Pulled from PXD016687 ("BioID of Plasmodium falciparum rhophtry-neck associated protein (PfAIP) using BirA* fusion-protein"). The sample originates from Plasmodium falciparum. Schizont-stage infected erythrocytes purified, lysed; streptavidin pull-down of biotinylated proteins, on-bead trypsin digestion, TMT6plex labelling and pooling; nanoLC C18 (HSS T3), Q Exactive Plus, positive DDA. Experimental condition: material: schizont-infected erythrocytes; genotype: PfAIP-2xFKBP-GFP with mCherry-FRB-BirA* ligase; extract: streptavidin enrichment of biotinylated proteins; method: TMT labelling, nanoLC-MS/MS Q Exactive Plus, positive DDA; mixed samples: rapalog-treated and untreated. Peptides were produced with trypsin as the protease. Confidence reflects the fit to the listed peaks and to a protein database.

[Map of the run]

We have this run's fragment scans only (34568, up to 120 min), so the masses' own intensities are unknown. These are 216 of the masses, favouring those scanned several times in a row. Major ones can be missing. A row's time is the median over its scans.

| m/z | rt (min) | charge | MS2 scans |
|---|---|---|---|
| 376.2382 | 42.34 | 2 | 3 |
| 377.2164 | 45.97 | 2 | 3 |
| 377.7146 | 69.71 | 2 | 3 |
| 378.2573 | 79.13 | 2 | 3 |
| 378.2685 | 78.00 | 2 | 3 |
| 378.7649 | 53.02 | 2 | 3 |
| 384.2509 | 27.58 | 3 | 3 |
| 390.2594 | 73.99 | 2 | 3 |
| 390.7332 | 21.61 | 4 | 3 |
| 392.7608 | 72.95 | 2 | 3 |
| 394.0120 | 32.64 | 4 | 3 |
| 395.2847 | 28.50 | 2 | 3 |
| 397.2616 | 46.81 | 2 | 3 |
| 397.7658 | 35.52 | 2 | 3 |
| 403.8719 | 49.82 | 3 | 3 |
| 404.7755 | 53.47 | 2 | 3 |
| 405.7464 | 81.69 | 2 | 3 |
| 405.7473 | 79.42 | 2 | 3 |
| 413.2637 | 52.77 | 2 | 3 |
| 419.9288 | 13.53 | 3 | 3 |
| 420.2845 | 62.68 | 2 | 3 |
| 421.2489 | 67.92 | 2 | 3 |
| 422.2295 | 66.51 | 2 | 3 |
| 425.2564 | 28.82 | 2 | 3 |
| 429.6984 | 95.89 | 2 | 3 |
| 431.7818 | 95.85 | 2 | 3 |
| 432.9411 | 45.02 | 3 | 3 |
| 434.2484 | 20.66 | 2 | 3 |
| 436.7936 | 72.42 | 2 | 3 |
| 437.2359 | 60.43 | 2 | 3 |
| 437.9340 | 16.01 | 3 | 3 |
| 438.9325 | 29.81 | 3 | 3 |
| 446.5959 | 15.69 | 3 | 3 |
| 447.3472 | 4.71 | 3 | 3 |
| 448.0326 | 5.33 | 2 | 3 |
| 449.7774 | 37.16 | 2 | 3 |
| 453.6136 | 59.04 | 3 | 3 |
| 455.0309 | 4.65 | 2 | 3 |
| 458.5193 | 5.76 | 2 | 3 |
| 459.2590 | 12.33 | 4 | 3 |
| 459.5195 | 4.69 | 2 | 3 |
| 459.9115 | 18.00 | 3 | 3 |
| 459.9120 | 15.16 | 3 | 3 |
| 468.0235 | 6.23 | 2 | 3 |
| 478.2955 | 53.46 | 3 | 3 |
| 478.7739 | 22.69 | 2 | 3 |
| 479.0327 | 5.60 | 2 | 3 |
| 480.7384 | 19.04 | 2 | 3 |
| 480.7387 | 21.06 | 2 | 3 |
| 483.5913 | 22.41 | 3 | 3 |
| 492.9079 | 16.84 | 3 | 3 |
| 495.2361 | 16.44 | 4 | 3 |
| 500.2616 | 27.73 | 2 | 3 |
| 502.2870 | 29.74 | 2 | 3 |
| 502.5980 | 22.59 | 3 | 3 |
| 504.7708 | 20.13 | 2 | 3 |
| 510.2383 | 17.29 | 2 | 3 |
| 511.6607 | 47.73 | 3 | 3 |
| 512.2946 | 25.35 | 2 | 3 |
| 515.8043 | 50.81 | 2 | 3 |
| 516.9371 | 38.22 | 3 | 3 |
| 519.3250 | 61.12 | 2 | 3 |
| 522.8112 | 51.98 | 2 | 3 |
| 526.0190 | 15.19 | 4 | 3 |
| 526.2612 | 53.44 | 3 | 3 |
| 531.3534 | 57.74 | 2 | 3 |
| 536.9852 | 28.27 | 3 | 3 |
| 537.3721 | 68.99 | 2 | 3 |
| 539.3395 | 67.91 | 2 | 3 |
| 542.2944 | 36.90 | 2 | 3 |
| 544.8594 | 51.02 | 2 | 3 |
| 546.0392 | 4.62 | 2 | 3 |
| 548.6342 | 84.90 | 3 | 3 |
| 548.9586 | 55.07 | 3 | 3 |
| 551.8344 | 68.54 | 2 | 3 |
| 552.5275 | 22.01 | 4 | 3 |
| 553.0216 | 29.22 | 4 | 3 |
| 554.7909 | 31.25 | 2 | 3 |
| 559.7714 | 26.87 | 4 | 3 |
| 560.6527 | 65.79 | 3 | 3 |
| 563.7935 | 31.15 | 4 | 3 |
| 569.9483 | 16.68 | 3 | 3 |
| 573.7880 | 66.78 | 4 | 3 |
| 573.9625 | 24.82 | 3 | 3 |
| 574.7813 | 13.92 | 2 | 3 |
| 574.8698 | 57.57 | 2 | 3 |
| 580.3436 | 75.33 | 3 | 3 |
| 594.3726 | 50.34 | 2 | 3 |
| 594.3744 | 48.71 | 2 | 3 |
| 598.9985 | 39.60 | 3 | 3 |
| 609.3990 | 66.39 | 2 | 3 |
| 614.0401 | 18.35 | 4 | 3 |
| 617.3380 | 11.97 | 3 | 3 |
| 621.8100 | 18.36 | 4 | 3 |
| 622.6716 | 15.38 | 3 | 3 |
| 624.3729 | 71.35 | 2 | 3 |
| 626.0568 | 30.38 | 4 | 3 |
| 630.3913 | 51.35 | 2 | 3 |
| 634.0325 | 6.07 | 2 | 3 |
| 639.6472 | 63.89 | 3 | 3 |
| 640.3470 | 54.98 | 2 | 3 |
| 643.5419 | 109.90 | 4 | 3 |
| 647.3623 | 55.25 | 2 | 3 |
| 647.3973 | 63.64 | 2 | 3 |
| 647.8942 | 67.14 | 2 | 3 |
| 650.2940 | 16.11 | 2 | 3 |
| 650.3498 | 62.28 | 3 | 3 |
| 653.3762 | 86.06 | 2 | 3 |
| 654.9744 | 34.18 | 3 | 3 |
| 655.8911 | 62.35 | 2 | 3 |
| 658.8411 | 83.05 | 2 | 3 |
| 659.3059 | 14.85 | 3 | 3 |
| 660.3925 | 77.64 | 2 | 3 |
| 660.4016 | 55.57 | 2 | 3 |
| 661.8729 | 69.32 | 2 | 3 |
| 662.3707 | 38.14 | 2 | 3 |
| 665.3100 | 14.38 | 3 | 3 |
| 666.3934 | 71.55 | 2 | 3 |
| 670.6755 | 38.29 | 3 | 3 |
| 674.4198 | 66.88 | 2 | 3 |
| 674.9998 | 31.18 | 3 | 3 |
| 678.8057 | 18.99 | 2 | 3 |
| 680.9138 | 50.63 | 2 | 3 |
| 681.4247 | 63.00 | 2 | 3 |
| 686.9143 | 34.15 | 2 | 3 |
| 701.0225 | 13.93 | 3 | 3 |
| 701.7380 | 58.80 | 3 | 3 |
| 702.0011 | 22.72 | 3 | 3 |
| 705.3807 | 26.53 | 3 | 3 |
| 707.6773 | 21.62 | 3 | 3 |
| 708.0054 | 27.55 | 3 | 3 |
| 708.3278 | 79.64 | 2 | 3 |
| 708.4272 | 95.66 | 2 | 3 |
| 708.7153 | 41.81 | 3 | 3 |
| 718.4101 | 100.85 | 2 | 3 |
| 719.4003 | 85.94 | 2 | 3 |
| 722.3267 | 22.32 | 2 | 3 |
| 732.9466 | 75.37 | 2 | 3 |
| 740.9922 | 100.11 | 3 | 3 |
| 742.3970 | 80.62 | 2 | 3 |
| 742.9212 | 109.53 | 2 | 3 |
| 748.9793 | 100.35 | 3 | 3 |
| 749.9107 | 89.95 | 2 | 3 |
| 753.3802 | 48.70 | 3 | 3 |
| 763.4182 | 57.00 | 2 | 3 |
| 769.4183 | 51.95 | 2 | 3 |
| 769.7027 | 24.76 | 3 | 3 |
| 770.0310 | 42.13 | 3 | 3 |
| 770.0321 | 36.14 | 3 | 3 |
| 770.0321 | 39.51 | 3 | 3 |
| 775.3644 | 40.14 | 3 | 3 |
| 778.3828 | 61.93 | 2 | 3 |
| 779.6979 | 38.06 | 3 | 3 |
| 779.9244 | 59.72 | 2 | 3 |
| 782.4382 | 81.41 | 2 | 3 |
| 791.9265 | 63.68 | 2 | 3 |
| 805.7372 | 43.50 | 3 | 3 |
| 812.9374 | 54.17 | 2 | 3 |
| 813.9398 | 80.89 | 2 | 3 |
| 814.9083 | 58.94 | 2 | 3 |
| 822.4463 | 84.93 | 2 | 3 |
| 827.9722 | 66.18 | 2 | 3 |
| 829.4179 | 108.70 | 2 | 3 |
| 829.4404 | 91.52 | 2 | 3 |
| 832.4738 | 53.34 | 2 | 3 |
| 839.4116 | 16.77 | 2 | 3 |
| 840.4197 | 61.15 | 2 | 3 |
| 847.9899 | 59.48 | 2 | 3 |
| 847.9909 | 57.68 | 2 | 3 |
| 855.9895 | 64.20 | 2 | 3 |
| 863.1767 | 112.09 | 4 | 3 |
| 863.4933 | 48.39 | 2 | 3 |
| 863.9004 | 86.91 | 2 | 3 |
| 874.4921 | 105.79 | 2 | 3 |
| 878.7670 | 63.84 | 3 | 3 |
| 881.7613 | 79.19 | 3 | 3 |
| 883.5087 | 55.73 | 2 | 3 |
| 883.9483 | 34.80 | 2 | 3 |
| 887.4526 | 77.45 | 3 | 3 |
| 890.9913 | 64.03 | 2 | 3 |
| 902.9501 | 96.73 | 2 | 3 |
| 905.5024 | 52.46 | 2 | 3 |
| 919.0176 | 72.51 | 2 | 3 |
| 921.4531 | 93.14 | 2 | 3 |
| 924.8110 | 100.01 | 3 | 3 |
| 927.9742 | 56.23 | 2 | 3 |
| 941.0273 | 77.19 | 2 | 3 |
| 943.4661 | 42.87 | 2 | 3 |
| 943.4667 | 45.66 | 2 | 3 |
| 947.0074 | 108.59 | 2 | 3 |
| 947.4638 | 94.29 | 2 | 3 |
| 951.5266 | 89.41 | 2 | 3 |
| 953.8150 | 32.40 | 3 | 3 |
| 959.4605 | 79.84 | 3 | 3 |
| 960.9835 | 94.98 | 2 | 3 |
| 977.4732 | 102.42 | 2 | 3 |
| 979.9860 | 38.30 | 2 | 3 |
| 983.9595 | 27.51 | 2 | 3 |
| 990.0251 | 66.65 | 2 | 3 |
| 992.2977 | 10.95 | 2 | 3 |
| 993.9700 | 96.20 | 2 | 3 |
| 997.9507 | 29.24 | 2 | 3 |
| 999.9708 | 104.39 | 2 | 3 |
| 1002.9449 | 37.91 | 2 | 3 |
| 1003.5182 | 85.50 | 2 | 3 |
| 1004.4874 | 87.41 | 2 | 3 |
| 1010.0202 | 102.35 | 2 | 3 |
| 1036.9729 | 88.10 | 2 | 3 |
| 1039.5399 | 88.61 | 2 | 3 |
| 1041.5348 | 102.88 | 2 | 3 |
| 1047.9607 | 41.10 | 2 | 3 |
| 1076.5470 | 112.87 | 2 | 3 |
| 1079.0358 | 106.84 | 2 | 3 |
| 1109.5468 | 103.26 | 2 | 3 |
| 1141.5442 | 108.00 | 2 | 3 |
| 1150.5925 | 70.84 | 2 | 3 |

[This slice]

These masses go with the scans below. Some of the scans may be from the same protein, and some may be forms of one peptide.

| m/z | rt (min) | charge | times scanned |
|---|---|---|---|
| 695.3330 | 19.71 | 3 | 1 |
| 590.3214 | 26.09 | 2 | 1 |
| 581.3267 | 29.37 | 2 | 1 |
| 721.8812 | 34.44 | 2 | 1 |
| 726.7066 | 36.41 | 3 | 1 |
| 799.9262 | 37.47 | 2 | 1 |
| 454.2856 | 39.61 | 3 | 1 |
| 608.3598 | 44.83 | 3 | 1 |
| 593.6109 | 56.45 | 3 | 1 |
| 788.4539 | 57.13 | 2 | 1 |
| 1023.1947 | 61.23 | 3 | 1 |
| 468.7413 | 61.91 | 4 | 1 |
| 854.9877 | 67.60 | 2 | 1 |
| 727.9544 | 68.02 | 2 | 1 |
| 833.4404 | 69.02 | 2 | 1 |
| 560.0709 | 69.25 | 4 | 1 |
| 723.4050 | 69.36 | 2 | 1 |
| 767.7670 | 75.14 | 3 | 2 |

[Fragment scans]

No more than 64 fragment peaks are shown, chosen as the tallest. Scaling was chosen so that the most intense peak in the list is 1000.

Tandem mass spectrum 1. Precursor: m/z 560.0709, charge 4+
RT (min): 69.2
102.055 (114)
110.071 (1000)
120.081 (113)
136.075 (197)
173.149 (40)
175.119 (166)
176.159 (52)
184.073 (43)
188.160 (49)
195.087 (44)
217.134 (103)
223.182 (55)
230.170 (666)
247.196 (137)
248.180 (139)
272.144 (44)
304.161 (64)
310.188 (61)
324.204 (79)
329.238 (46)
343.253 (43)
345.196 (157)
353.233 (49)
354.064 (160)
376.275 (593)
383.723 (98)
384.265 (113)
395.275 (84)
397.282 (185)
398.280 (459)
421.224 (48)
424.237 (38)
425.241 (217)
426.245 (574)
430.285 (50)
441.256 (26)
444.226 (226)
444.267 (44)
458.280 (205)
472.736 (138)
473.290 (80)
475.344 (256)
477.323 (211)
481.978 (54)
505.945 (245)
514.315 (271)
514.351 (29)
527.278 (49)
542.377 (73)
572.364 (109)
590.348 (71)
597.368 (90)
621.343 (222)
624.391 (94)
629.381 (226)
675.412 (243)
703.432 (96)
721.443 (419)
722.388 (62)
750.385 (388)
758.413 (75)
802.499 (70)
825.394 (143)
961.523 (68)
Top hit: [+229.1629]-DIYEHGVK[+229.1629]N[+0.9840]PFTK[+229.1629] isolated at M+1
Match confidence: strong
Annotation: 102.055 is immonium E | 110.071 is immonium H | 120.081 is immonium F | 136.075 is immonium Y | 195.087 is HG internal | 230.170 is cleaved tag | 345.196 is b(1) | 376.275 is y(1) | 430.285 is a(2) | 444.226 is b(5)²⁺ | 458.280 is b(2) | 472.736 is b(6)²⁺ | 473.290 is K[+229.1629]N[+0.9840] internal | 477.323 is y(2) | 505.945 is b(9)³⁺ | 514.351 is GVK[+229.1629] internal | 597.368 is y(6)²⁺ | 621.343 is b(3) | 624.391 is y(3) | 629.381 is GVK[+229.1629]N[+0.9840] internal | 675.412 is y(8)²⁺ | 703.432 is y(4)-H2O | 721.443 is y(4) | 722.388 is a(4) | 750.385 is b(4) | 758.413 is b(9)²⁺

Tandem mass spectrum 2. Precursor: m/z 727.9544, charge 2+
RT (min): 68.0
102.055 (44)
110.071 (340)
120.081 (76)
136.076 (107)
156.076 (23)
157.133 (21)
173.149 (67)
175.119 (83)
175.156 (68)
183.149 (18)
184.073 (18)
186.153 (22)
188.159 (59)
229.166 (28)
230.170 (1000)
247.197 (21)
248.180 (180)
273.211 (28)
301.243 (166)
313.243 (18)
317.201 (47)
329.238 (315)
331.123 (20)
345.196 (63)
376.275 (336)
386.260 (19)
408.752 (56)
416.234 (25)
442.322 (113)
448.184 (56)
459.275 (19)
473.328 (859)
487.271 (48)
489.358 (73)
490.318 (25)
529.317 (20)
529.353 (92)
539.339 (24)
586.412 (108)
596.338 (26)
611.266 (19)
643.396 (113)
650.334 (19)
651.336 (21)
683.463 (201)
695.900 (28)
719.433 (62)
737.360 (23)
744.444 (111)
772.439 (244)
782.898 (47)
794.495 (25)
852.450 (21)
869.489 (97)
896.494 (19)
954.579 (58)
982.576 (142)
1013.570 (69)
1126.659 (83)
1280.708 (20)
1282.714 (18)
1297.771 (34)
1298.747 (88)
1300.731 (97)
Top hit: [+229.1629]-VLSNEPIPK[+229.1629]
Match confidence: very strong
Annotation: 102.055 is immonium E | 230.170 is cleaved tag | 301.243 is a(1) | 329.238 is b(1) | 331.123 is SNE internal | 376.275 is y(1) | 442.322 is b(2) | 473.328 is y(2) | 529.353 is b(3) | 586.412 is y(3) | 643.396 is b(4) | 683.463 is y(4) | 719.433 is precursor-NH3²⁺ | 744.444 is a(5) | 772.439 is b(5) | 794.495 is y(5)-H2O | 869.489 is b(6) | 954.579 is a(7) | 982.576 is b(7) | 1126.659 is y(8)

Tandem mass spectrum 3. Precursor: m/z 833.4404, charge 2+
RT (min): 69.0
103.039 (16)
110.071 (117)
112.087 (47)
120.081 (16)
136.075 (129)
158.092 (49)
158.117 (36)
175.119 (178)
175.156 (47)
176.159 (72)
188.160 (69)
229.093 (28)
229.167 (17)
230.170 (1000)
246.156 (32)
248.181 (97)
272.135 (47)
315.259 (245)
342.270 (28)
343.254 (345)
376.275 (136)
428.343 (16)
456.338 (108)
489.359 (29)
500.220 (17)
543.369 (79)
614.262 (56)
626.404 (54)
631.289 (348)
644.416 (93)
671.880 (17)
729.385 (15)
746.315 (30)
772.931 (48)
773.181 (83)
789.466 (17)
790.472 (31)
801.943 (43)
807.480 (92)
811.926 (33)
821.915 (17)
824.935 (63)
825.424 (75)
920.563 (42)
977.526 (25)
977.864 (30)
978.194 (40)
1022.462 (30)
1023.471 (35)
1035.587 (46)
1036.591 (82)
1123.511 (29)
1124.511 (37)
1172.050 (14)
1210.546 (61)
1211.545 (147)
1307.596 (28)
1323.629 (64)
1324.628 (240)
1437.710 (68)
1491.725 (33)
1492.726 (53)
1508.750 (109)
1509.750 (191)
Top hit: [+229.1629]-IISTYIDNNNNR
Match confidence: very strong
Annotation: 112.087 is immonium R-NH3 | 136.075 is immonium Y | 158.092 is y(1)-NH3 | 175.119 is y(1) | 229.093 is NN internal | 230.170 is cleaved tag | 272.135 is y(2)-NH3 | 315.259 is a(1) | 343.254 is b(1) | 428.343 is a(2) | 456.338 is b(2) | 500.220 is y(4)-NH3 | 543.369 is b(3) | 614.262 is y(5)-NH3 | 626.404 is b(4)-H2O | 631.289 is y(5) | 644.416 is b(4) | 746.315 is y(6) | 789.466 is b(5)-H2O | 807.480 is b(5) | 920.563 is b(6) | 1022.462 is y(8) | 1023.471 is y(8) isotope | 1035.587 is b(7) | 1123.511 is y(9) | 1124.511 is y(9) isotope | 1210.546 is y(10) | 1323.629 is y(11)

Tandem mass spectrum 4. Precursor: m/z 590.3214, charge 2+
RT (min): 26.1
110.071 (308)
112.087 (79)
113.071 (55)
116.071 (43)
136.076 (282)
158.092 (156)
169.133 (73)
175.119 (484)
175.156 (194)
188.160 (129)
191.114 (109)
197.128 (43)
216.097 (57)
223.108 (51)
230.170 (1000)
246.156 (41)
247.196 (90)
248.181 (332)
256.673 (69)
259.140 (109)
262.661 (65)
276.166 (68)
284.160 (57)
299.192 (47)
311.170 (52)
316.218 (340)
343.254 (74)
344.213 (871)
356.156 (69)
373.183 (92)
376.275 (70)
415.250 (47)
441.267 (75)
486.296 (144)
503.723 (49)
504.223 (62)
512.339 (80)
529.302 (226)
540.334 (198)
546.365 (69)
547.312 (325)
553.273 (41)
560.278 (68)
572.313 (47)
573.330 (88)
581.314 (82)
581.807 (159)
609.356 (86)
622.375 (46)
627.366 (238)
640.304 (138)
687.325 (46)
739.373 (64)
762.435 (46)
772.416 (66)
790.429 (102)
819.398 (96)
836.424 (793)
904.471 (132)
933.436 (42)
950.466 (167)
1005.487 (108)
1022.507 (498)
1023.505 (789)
Top hit: [+229.1629]-NPVSYNTR
Match confidence: very strong
Annotation: 112.087 is immonium R-NH3 | 136.076 is immonium Y | 158.092 is y(1)-NH3 | 169.133 is PV-CO internal | 175.119 is y(1) | 197.128 is PV internal | 216.097 is NT internal | 230.170 is cleaved tag | 259.140 is y(2)-NH3 | 276.166 is y(2) | 284.160 is PVS internal | 316.218 is a(1) | 344.213 is b(1) | 373.183 is y(3)-NH3 | 441.267 is b(2) | 512.339 is a(3) | 540.334 is b(3) | 553.273 is y(4) | 581.314 is precursor-H2O²⁺ | 581.807 is precursor-NH3²⁺ | 609.356 is b(4)-H2O | 627.366 is b(4) | 640.304 is y(5) | 739.373 is y(6) | 762.435 is a(5) | 772.416 is b(5)-H2O | 790.429 is b(5) | 819.398 is y(7)-NH3 | 836.424 is y(7) | 904.471 is b(6)

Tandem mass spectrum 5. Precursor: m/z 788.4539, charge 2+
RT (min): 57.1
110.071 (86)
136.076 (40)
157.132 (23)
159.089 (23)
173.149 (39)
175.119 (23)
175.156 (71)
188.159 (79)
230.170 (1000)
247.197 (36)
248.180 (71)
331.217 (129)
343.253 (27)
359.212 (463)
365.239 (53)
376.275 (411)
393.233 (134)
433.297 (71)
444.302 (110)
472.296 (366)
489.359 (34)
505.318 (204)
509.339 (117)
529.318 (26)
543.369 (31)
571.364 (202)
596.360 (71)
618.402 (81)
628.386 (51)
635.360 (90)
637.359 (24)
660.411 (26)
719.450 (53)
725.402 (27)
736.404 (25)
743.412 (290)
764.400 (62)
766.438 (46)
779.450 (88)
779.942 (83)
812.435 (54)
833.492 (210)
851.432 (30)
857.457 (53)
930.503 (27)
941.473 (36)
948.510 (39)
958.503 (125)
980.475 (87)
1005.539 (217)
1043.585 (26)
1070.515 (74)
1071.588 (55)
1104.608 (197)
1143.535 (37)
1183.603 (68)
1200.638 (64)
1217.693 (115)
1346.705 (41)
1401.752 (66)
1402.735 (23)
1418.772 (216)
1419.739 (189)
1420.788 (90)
Top hit: [+229.1629]-EIVGDNTIEK[+229.1629]
Match confidence: very strong
Annotation: 230.170 is cleaved tag | 331.217 is a(1) | 359.212 is b(1) | 376.275 is y(1) | 444.302 is a(2) | 472.296 is b(2) | 505.318 is y(2) | 543.369 is a(3) | 571.364 is b(3) | 618.402 is y(3) | 628.386 is b(4) | 719.450 is y(4) | 725.402 is b(5)-H2O | 743.412 is b(5) | 779.450 is precursor-H2O²⁺ | 779.942 is precursor-NH3²⁺ | 833.492 is y(5) | 857.457 is b(6) | 930.503 is y(6)-H2O | 941.473 is b(7)-NH3 | 948.510 is y(6) | 958.503 is b(7) | 1005.539 is y(7) | 1071.588 is b(8) | 1104.608 is y(8) | 1183.603 is b(9)-NH3 | 1200.638 is b(9) | 1217.693 is y(9)

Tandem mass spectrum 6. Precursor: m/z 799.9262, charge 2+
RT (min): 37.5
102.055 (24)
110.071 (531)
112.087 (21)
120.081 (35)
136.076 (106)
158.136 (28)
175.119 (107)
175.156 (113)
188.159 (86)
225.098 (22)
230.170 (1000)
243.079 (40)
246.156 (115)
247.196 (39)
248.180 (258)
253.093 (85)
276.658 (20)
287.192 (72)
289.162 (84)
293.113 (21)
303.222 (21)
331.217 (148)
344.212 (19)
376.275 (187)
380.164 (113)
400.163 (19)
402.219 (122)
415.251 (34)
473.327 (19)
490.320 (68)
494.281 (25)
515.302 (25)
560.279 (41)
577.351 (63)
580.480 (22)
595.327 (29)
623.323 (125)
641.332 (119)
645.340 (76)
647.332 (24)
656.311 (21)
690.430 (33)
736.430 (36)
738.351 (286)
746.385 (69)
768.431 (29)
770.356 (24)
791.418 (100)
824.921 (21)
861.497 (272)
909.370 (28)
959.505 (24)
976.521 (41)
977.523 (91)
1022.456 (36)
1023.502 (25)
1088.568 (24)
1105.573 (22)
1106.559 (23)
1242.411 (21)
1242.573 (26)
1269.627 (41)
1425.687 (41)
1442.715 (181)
Top hit: [+229.1629]-TYEN[+0.9840]GNLSNK[+229.1629]
Match confidence: very strong
Annotation: 102.055 is immonium E | 136.076 is immonium Y | 230.170 is cleaved tag | 303.222 is a(1) | 331.217 is b(1) | 376.275 is y(1) | 490.320 is y(2) | 494.281 is b(2) | 577.351 is y(3) | 595.327 is a(3) | 623.323 is b(3) | 690.430 is y(4) | 738.351 is b(4) | 791.418 is precursor-NH3²⁺ | 861.497 is y(6) | 959.505 is y(7)-NH3 | 976.521 is y(7) | 1105.573 is y(8)

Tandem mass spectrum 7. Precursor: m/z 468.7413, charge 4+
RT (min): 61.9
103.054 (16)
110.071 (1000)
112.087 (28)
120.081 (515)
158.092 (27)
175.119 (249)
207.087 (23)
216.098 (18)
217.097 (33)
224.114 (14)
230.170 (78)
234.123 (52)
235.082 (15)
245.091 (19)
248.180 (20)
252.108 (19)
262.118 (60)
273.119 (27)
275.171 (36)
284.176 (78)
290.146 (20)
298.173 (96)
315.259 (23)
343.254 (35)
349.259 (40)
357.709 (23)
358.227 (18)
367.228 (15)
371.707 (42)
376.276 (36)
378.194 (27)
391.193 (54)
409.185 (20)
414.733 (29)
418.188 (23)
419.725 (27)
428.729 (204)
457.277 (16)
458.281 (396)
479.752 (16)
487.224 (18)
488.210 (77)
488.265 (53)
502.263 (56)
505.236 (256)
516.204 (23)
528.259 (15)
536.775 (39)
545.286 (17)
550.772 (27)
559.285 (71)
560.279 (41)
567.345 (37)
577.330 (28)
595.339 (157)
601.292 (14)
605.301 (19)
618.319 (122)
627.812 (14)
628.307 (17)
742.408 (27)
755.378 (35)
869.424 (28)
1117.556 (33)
Top hit: [+229.1629]-IDHFNFNHLNTDR
Match confidence: very strong
Annotation: 110.071 is immonium H | 112.087 is immonium R-NH3 | 120.081 is immonium F | 158.092 is y(1)-NH3 | 175.119 is y(1) | 216.098 is NT internal | 224.114 is NH-CO internal | 230.170 is cleaved tag | 234.123 is FN-CO internal | 252.108 is NH internal | 262.118 is FN internal | 273.119 is y(2)-NH3 | 290.146 is y(2) | 298.173 is b(3)²⁺ | 315.259 is a(1) | 343.254 is b(1) | 371.707 is b(4)²⁺ | 378.194 is y(6)²⁺ | 391.193 is y(3) | 409.185 is FNF internal | 419.725 is b(5)-H2O²⁺ | 428.729 is b(5)²⁺ | 458.281 is b(2) | 487.224 is y(4)-H2O | 488.210 is y(4)-NH3 | 502.263 is b(6)²⁺ | 505.236 is y(4) | 550.772 is b(7)-NH3²⁺ | 559.285 is b(7)²⁺ | 567.345 is a(3) | 577.330 is b(3)-H2O | 595.339 is b(3) | 601.292 is y(5)-NH3 | 618.319 is y(5) | 627.812 is b(8)²⁺ | 742.408 is b(4) | 755.378 is y(6) | 869.424 is y(7) | 1117.556 is b(7)

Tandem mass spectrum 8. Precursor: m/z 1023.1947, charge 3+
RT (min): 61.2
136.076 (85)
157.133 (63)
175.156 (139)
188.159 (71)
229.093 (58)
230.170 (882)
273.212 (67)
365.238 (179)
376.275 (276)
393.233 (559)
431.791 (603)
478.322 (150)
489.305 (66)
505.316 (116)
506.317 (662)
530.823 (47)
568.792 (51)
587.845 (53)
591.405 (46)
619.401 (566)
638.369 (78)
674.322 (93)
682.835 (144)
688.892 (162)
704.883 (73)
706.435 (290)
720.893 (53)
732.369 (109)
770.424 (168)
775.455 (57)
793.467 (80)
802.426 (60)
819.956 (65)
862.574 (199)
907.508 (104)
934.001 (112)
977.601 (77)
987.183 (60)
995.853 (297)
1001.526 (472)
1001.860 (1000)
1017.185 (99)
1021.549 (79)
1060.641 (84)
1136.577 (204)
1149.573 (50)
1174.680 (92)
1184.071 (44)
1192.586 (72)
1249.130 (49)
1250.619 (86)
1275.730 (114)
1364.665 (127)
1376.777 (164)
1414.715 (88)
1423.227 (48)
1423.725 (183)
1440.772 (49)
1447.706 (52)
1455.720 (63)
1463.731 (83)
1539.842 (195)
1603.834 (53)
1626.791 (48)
Top hit: [+229.1629]-YIISSNNDNNVYTTNM[+15.9949]DK[+229.1629]EK[+229.1629] isolated at M+1
Match confidence: very strong
Annotation: 136.076 is immonium Y | 229.093 is NN internal | 230.170 is cleaved tag | 365.238 is a(1) | 376.275 is y(1) | 393.233 is b(1) | 431.791 is y(3)²⁺ | 478.322 is a(2) | 489.305 is y(4)²⁺ | 505.316 is y(2) | 506.317 is b(2) | 591.405 is a(3) | 619.401 is b(3) | 688.892 is y(8)-CH4SO²⁺ | 706.435 is b(4) | 720.893 is y(8)²⁺ | 770.424 is y(9)-CH4SO²⁺ | 775.455 is b(5)-H2O | 793.467 is b(5) | 802.426 is y(9)²⁺ | 862.574 is y(3) | 907.508 is b(6) | 977.601 is y(4) | 1001.526 is precursor-CH4SO³⁺ | 1001.860 is precursor-CH4SO³⁺ isotope | 1017.185 is precursor-NH3³⁺ | 1021.549 is b(7) | 1060.641 is y(5)-CH4SO | 1136.577 is b(8) | 1174.680 is y(6)-CH4SO | 1250.619 is b(9) | 1275.730 is y(7)-CH4SO | 1364.665 is b(10) | 1376.777 is y(8)-CH4SO | 1440.772 is y(8) | 1463.731 is b(11) | 1539.842 is y(9)-CH4SO | 1603.834 is y(9) | 1626.791 is b(12)

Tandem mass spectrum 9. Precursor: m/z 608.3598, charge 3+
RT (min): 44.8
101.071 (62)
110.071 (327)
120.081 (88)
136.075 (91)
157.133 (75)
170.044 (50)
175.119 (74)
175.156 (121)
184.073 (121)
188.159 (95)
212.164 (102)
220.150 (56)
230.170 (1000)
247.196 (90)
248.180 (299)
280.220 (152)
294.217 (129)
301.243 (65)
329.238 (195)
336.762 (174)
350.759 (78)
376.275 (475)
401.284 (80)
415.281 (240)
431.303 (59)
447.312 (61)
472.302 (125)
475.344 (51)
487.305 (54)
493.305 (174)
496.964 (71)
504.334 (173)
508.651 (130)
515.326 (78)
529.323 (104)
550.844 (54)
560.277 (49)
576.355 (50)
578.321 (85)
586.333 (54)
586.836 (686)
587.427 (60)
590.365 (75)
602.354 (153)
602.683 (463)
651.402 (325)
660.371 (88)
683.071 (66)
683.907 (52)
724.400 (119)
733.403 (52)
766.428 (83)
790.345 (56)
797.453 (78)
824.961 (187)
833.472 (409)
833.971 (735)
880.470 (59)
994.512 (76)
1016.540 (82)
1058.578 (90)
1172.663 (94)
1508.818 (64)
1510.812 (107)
Top hit: [+229.1629]-K[+229.1629]IENNDFQK[+229.1629]
Match confidence: very strong
Annotation: 101.071 is immonium Q | 120.081 is immonium F | 230.170 is cleaved tag | 294.217 is b(1)²⁺ | 350.759 is b(2)²⁺ | 376.275 is y(1) | 415.281 is b(3)²⁺ | 472.302 is b(4)²⁺ | 487.305 is y(2)-NH3 | 504.334 is y(2) | 529.323 is b(5)²⁺ | 578.321 is b(6)-NH3²⁺ | 586.836 is b(6)²⁺ | 587.427 is b(1) | 602.354 is precursor-H2O³⁺ | 602.683 is precursor-NH3³⁺ | 651.402 is y(3) | 660.371 is b(7)²⁺ | 724.400 is b(8)²⁺ | 766.428 is y(4) | 880.470 is y(5) | 994.512 is y(6) | 1172.663 is b(6)

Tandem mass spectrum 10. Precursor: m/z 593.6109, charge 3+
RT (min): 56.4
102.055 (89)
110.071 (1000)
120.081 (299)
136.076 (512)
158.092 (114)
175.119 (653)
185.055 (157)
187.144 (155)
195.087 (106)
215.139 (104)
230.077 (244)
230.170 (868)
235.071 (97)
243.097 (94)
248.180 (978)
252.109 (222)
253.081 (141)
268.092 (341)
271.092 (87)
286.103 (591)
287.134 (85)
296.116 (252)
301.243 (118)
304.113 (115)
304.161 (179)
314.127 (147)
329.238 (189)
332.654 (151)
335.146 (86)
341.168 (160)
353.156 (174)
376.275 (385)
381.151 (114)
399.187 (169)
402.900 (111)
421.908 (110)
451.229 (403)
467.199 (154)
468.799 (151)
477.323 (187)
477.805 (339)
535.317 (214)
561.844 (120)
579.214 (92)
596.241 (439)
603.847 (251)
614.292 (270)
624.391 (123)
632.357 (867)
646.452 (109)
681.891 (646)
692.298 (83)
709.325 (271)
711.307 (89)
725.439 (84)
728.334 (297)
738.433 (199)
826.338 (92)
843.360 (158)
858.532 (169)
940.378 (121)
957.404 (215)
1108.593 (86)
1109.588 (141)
Top hit: TNHNELLNDNYFER
Match confidence: very strong
Annotation: 102.055 is immonium E | 110.071 is immonium H | 120.081 is immonium F | 136.076 is immonium Y | 158.092 is y(1)-NH3 | 175.119 is y(1) | 287.134 is y(2)-NH3 | 304.161 is y(2) | 335.146 is b(3)-H2O | 353.156 is b(3) | 381.151 is HNE internal | 451.229 is y(3) | 467.199 is b(4) | 579.214 is b(5)-NH3 | 596.241 is b(5) | 614.292 is y(4) | 692.298 is b(6)-NH3 | 709.325 is b(6) | 711.307 is y(5)-NH3 | 728.334 is y(5) | 826.338 is y(6)-NH3 | 843.360 is y(6) | 940.378 is y(7)-NH3 | 957.404 is y(7)

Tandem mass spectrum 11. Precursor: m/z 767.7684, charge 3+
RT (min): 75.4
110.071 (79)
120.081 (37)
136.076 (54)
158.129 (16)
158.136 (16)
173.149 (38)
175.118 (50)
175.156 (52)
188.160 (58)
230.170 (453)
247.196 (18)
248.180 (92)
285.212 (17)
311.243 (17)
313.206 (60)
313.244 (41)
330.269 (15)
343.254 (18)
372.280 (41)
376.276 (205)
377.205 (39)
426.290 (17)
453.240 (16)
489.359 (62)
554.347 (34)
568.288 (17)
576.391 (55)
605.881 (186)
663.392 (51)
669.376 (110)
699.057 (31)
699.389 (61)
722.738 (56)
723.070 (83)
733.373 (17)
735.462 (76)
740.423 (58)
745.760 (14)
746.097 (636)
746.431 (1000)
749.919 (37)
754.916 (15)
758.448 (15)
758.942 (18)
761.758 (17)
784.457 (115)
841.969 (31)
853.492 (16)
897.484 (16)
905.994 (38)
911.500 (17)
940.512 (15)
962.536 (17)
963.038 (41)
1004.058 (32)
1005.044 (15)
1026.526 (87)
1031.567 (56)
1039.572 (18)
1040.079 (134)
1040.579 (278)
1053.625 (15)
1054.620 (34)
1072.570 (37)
Top hit: [+229.1629]-M[+15.9949]LQDLEDK[+229.1629]NYSIK[+229.1629] isolated at M+1
Match confidence: very strong
Annotation: 136.076 is immonium Y | 230.170 is cleaved tag | 376.276 is y(1) | 377.205 is b(1) | 426.290 is b(2)-CH4SO | 489.359 is y(2) | 554.347 is b(3)-CH4SO | 576.391 is y(3) | 605.881 is y(6)²⁺ | 663.392 is y(7)²⁺ | 669.376 is b(4)-CH4SO | 733.373 is b(4) | 746.097 is precursor-CH4SO³⁺ | 746.431 is precursor-CH4SO³⁺ isotope | 761.758 is precursor-NH3³⁺ | 784.457 is y(9)²⁺ | 841.969 is y(10)²⁺ | 853.492 is y(5) | 897.484 is y(11)-NH3²⁺ | 905.994 is y(11)²⁺ | 911.500 is b(6)-CH4SO | 962.536 is y(12)²⁺ | 963.038 is y(12)²⁺ isotope | 1026.526 is b(7)-CH4SO

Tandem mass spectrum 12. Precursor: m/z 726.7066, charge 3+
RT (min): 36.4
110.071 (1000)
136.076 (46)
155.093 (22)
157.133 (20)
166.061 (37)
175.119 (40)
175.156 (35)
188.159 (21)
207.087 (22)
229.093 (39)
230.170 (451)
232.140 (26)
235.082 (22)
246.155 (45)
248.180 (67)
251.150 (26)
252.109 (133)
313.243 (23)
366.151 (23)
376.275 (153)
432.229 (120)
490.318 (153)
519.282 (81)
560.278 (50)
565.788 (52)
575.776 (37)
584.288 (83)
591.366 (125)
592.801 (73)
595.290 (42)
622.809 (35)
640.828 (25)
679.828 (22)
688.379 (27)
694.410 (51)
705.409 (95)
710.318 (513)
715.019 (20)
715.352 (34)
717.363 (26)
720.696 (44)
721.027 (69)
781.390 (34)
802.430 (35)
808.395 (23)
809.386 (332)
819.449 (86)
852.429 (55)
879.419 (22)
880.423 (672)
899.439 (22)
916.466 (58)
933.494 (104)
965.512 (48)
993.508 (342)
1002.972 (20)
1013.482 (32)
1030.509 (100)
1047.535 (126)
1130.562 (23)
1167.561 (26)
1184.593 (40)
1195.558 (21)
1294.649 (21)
Top hit: [+229.1629]-SDYDVAIHNNNNTNK[+229.1629] isolated at M+1
Match confidence: very strong
Annotation: 110.071 is immonium H | 136.076 is immonium Y | 229.093 is NN internal | 230.170 is cleaved tag | 251.150 is IH internal | 252.109 is HN internal | 366.151 is HNN internal | 376.275 is y(1) | 432.229 is b(2) | 490.318 is y(2) | 565.788 is b(8)²⁺ | 584.288 is y(8)-NH3²⁺ | 591.366 is y(3) | 592.801 is y(8)²⁺ | 595.290 is b(3) | 622.809 is b(9)²⁺ | 640.828 is y(9)-NH3²⁺ | 679.828 is b(10)²⁺ | 688.379 is y(4)-NH3 | 705.409 is y(4) | 710.318 is b(4) | 720.696 is precursor-NH3³⁺ | 721.027 is precursor-NH3³⁺ isotope | 781.390 is a(5) | 802.430 is y(5)-NH3 | 809.386 is b(5) | 819.449 is y(5) | 852.429 is a(6) | 880.423 is b(6) | 916.466 is y(6)-NH3 | 933.494 is y(6) | 965.512 is a(7) | 993.508 is b(7) | 1030.509 is y(7)-NH3 | 1047.535 is y(7) | 1130.562 is b(8) | 1167.561 is y(8)-NH3 | 1184.593 is y(8)

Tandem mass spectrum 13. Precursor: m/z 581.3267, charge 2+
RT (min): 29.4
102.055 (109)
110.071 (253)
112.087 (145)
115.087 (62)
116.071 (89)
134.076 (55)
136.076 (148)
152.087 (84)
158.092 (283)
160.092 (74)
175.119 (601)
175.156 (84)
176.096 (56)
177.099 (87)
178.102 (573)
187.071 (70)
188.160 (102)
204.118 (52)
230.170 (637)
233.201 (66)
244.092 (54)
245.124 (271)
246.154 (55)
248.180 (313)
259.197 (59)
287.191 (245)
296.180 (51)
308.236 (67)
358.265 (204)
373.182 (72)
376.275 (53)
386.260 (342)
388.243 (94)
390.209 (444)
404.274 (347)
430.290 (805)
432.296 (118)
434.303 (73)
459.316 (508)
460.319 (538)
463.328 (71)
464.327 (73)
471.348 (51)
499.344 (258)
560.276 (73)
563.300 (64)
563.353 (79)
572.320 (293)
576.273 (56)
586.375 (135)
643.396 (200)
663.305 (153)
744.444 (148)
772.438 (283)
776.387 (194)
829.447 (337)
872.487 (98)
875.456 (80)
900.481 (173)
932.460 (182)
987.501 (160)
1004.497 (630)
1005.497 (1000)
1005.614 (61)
Top hit: [+229.1629]-GVLSGEGASR
Match confidence: very strong
Annotation: 102.055 is immonium E | 112.087 is immonium R-NH3 | 158.092 is y(1)-NH3 | 175.119 is y(1) | 230.170 is cleaved tag | 244.092 is GEG internal | 245.124 is y(2)-NH3 | 259.197 is a(1) | 287.191 is b(1) | 358.265 is a(2) | 373.182 is y(4)-NH3 | 386.260 is b(2) | 390.209 is y(4) | 471.348 is a(3) | 499.344 is b(3) | 572.320 is precursor-H2O²⁺ | 576.273 is y(6) | 586.375 is b(4) | 643.396 is b(5) | 663.305 is y(7) | 744.444 is a(6) | 772.438 is b(6) | 776.387 is y(8) | 875.456 is y(9)

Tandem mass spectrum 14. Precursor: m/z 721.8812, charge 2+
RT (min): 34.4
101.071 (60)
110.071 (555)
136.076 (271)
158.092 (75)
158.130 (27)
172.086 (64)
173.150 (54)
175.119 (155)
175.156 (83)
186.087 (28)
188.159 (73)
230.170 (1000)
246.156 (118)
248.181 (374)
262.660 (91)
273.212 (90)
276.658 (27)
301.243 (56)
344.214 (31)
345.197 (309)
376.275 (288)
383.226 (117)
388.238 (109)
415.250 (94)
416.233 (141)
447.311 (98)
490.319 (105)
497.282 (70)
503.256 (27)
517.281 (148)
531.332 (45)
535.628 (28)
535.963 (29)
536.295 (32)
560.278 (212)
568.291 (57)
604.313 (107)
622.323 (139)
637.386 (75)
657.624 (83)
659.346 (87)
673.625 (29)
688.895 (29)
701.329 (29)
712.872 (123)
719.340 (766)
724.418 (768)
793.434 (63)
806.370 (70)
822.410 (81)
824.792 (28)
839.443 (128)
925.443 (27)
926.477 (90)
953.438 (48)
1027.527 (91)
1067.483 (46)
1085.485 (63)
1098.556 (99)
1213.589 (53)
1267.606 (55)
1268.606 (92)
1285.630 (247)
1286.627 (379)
Top hit: [+229.1629]-DATSN[+0.9840]SFNK[+229.1629]
Match confidence: very strong
Annotation: 230.170 is cleaved tag | 345.197 is b(1) | 376.275 is y(1) | 388.238 is a(2) | 416.233 is b(2) | 490.319 is y(2) | 517.281 is b(3) | 604.313 is b(4) | 637.386 is y(3) | 701.329 is b(5)-H2O | 712.872 is precursor-H2O²⁺ | 719.340 is b(5) | 724.418 is y(4) | 806.370 is b(6) | 839.443 is y(5) | 925.443 is a(7) | 926.477 is y(6) | 953.438 is b(7) | 1027.527 is y(7) | 1067.483 is b(8) | 1098.556 is y(8)

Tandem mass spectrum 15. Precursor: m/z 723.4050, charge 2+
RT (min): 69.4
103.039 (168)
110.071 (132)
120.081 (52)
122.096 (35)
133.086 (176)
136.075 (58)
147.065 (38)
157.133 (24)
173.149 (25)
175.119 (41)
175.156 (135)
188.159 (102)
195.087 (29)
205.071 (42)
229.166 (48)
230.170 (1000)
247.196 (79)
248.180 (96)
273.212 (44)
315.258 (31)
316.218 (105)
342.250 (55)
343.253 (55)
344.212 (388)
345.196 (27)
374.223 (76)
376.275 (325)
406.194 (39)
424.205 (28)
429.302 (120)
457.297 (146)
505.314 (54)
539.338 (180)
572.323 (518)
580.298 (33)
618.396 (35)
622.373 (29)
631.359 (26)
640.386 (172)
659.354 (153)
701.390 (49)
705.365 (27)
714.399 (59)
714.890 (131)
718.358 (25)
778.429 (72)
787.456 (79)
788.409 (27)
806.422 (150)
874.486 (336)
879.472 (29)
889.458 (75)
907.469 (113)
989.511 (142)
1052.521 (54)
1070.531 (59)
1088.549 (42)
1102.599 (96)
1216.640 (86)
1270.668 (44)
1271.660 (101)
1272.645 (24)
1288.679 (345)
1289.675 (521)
Top hit: [+229.1629]-NIDSFTYK[+229.1629]
Match confidence: very strong
Annotation: 120.081 is immonium F | 136.075 is immonium Y | 230.170 is cleaved tag | 316.218 is a(1) | 344.212 is b(1) | 376.275 is y(1) | 429.302 is a(2) | 457.297 is b(2) | 539.338 is y(2) | 572.323 is b(3) | 622.373 is y(3)-H2O | 631.359 is a(4) | 640.386 is y(3) | 659.354 is b(4) | 714.399 is precursor-H2O²⁺ | 714.890 is precursor-NH3²⁺ | 778.429 is a(5) | 787.456 is y(4) | 788.409 is b(5)-H2O | 806.422 is b(5) | 874.486 is y(5) | 879.472 is a(6) | 889.458 is b(6)-H2O | 907.469 is b(6) | 989.511 is y(6) | 1052.521 is b(7)-H2O | 1070.531 is b(7) | 1102.599 is y(7)

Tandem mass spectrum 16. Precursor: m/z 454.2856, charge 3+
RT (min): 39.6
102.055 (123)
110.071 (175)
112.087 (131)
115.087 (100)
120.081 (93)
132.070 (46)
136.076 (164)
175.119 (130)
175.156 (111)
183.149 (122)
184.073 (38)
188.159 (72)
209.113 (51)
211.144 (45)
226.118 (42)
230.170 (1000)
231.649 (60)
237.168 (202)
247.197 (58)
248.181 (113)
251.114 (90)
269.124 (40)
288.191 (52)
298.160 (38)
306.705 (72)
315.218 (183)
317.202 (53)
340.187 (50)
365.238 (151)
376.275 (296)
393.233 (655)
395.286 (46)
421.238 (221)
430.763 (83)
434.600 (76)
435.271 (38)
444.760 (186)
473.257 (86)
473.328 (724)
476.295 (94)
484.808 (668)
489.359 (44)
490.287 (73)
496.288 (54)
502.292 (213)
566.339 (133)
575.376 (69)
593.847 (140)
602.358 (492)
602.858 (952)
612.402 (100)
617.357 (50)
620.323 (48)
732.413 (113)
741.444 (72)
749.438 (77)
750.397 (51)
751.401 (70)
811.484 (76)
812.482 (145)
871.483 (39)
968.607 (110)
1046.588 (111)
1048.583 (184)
Top hit: [+229.1629]-YPIERPK[+229.1629]
Match confidence: strong
Annotation: 102.055 is immonium E | 112.087 is immonium R-NH3 | 136.076 is immonium Y | 230.170 is cleaved tag | 237.168 is y(2)²⁺ | 306.705 is y(3)-NH3²⁺ | 315.218 is y(3)²⁺ | 340.187 is PIE internal | 365.238 is a(1) | 376.275 is y(1) | 393.233 is b(1) | 444.760 is b(5)²⁺ | 473.328 is y(2) | 476.295 is y(6)-NH3²⁺ | 484.808 is y(6)²⁺ | 490.287 is b(2) | 496.288 is PIER internal | 575.376 is a(3) | 612.402 is y(3)-NH3 | 732.413 is b(4) | 741.444 is y(4)-NH3 | 871.483 is b(5)-NH3 | 968.607 is y(6)

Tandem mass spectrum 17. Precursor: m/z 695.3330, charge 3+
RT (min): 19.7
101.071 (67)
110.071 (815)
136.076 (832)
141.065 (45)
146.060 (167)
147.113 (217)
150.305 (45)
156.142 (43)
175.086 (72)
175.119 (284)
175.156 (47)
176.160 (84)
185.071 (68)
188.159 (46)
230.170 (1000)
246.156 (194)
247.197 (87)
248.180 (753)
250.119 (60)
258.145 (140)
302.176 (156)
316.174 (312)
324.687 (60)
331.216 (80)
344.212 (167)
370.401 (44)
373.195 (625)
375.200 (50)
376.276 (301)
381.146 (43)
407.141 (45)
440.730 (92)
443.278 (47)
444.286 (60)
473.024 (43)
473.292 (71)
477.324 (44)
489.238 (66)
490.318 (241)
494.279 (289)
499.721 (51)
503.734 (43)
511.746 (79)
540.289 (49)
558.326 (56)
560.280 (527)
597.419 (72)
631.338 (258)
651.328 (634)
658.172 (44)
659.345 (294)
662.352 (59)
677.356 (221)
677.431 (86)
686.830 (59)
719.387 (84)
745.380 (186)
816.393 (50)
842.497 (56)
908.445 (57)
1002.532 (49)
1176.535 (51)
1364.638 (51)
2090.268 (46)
Top hit: [+229.1629]-TYHNYNN[+0.9840]NNNN[+0.9840]NK[+229.1629]
Match confidence: very weak
Also possible: [+229.1629]-TYHNYNNN[+0.9840]NNN[+0.9840]NK[+229.1629] (very weak); [+229.1629]-TYHNYNNNN[+0.9840]NN[+0.9840]NK[+229.1629] (very weak); [+229.1629]-TYHNYNN[+0.9840]NNN[+0.9840]NNK[+229.1629] (very weak)
The peaks do not settle the modification site.
Annotation for the leading candidate: 110.071 is immonium H | 136.076 is immonium Y | 230.170 is cleaved tag | 316.174 is b(3)²⁺ | 331.216 is b(1) | 373.195 is b(4)²⁺ | 376.276 is y(1) | 473.292 is y(2)-NH3 | 490.318 is y(2) | 494.279 is b(2) | 511.746 is b(6)²⁺ | 631.338 is b(3) | 719.387 is y(4) | 745.380 is b(4) | 816.393 is y(5)-NH3 | 908.445 is b(5) | 1176.535 is y(8)

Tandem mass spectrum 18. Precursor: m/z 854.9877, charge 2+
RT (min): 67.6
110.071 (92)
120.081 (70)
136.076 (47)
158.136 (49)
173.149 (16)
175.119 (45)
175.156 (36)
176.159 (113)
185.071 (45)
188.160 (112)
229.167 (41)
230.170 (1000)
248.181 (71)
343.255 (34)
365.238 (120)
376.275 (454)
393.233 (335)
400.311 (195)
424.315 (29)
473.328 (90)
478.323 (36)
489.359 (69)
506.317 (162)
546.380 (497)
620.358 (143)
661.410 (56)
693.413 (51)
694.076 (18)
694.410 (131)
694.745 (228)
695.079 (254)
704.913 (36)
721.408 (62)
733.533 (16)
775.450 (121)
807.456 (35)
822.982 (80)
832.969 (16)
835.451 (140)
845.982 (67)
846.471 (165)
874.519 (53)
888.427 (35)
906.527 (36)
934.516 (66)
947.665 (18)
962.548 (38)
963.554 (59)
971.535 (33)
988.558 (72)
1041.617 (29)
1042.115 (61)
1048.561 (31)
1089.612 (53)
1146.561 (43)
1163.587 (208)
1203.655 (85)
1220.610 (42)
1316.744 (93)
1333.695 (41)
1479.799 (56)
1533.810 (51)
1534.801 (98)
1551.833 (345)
Top hit: [+229.1629]-YLNTNVNDGLK[+229.1629]
Match confidence: very strong
Annotation: 136.076 is immonium Y | 230.170 is cleaved tag | 365.238 is a(1) | 376.275 is y(1) | 393.233 is b(1) | 478.323 is a(2) | 489.359 is y(2) | 506.317 is b(2) | 546.380 is y(3) | 620.358 is b(3) | 661.410 is y(4) | 693.413 is a(4) | 721.408 is b(4) | 775.450 is y(5) | 807.456 is a(5) | 835.451 is b(5) | 845.982 is precursor-H2O²⁺ | 846.471 is precursor-NH3²⁺ | 874.519 is y(6) | 906.527 is a(6) | 934.516 is b(6) | 971.535 is y(7)-NH3 | 988.558 is y(7) | 1048.561 is b(7) | 1089.612 is y(8) | 1146.561 is b(8)-NH3 | 1163.587 is b(8) | 1203.655 is y(9) | 1220.610 is b(9) | 1316.744 is y(10) | 1333.695 is b(10)

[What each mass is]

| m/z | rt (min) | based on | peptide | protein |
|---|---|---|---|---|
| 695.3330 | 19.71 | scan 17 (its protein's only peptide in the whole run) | [+229.1629]-TYHNYNN[+0.9840]NNNN[+0.9840]NK[+229.1629] (only a guess) | Btz domain-containing protein (Q8ILU2), if the peptide is right (rests on one peptide) |
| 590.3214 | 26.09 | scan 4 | [+229.1629]-NPVSYNTR | Ubiquitin carboxyl-terminal hydrolase, putative (Q8IBJ1) |
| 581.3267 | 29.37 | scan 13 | [+229.1629]-GVLSGEGASR | Phosphatidylinositol 3- and 4-kinase, putative (O77353) |
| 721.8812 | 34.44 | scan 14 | [+229.1629]-DATSN[+0.9840]SFNK[+229.1629] | Ubiquitin carboxyl-terminal hydrolase, putative (Q8IBJ1) |
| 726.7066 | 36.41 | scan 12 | [+229.1629]-SDYDVAIHNNNNTNK[+229.1629] isolated at M+1 | Ubiquitin carboxyl-terminal hydrolase, putative (Q8IBJ1) |
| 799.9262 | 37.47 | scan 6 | [+229.1629]-TYEN[+0.9840]GNLSNK[+229.1629] | Patatin-like phospholipase, putative (Q8I2R7) |
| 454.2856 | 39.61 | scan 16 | [+229.1629]-YPIERPK[+229.1629] | Ubiquitin carboxyl-terminal hydrolase, putative (Q8IBJ1) |
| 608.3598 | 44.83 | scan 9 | [+229.1629]-K[+229.1629]IENNDFQK[+229.1629] | BSD-domain protein, putative (Q8I303) |
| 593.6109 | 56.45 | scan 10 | TNHNELLNDNYFER | Ubiquitin carboxyl-terminal hydrolase, putative (Q8IBJ1) |
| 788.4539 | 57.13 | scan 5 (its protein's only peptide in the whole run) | [+229.1629]-EIVGDNTIEK[+229.1629] | Exp-2 (rests on one peptide) |
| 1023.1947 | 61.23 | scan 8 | [+229.1629]-YIISSNNDNNVYTTNM[+15.9949]DK[+229.1629]EK[+229.1629] isolated at M+1 | Ubiquitin carboxyl-terminal hydrolase, putative (Q8IBJ1) |
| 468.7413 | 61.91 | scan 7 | [+229.1629]-IDHFNFNHLNTDR | Ubiquitin carboxyl-terminal hydrolase, putative (Q8IBJ1) |
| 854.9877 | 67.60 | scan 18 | [+229.1629]-YLNTNVNDGLK[+229.1629] | RH5 |
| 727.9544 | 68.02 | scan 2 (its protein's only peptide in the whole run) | [+229.1629]-VLSNEPIPK[+229.1629] | AATF leucine zipper-containing domain-containing protein (Q8I618) (rests on one peptide) |
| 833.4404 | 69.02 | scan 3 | [+229.1629]-IISTYIDNNNNR | Phosphatidylinositol 3- and 4-kinase, putative (O77353) |
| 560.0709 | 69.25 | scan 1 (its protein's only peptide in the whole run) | [+229.1629]-DIYEHGVK[+229.1629]N[+0.9840]PFTK[+229.1629] isolated at M+1 | Exp-2 (rests on one peptide) |
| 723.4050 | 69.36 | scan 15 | [+229.1629]-NIDSFTYK[+229.1629] | Ubiquitin carboxyl-terminal hydrolase, putative (Q8IBJ1) |
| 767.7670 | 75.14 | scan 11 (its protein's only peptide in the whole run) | [+229.1629]-M[+15.9949]LQDLEDK[+229.1629]NYSIK[+229.1629] isolated at M+1 | Btz domain-containing protein (Q8ILU2) (rests on one peptide) |

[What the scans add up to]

- Scans 1 and 5: 2 peptides of Exp-2 protein (Exp-2, O61141). These scans cover residues 51-63 and 91-100 of its 283 residues.
- Scans 3 and 13: 2 peptides of Phosphatidylinositol 3- and 4-kinase, putative (PF3D7_0311300, O77353). These scans cover residues 88-99 and 207-216 of its 953 residues.
- Scans 4, 7, 8, 10, 12, 14, 15 and 16: 8 peptides of Ubiquitin carboxyl-terminal hydrolase, putative (PF3D7_0726500, Q8IBJ1). These scans cover residues 194-206, 423-430, 438-452, 1924-1943, 1968-1981, 2502-2510, 2852-2859 and 2920-2926 of its 3183 residues.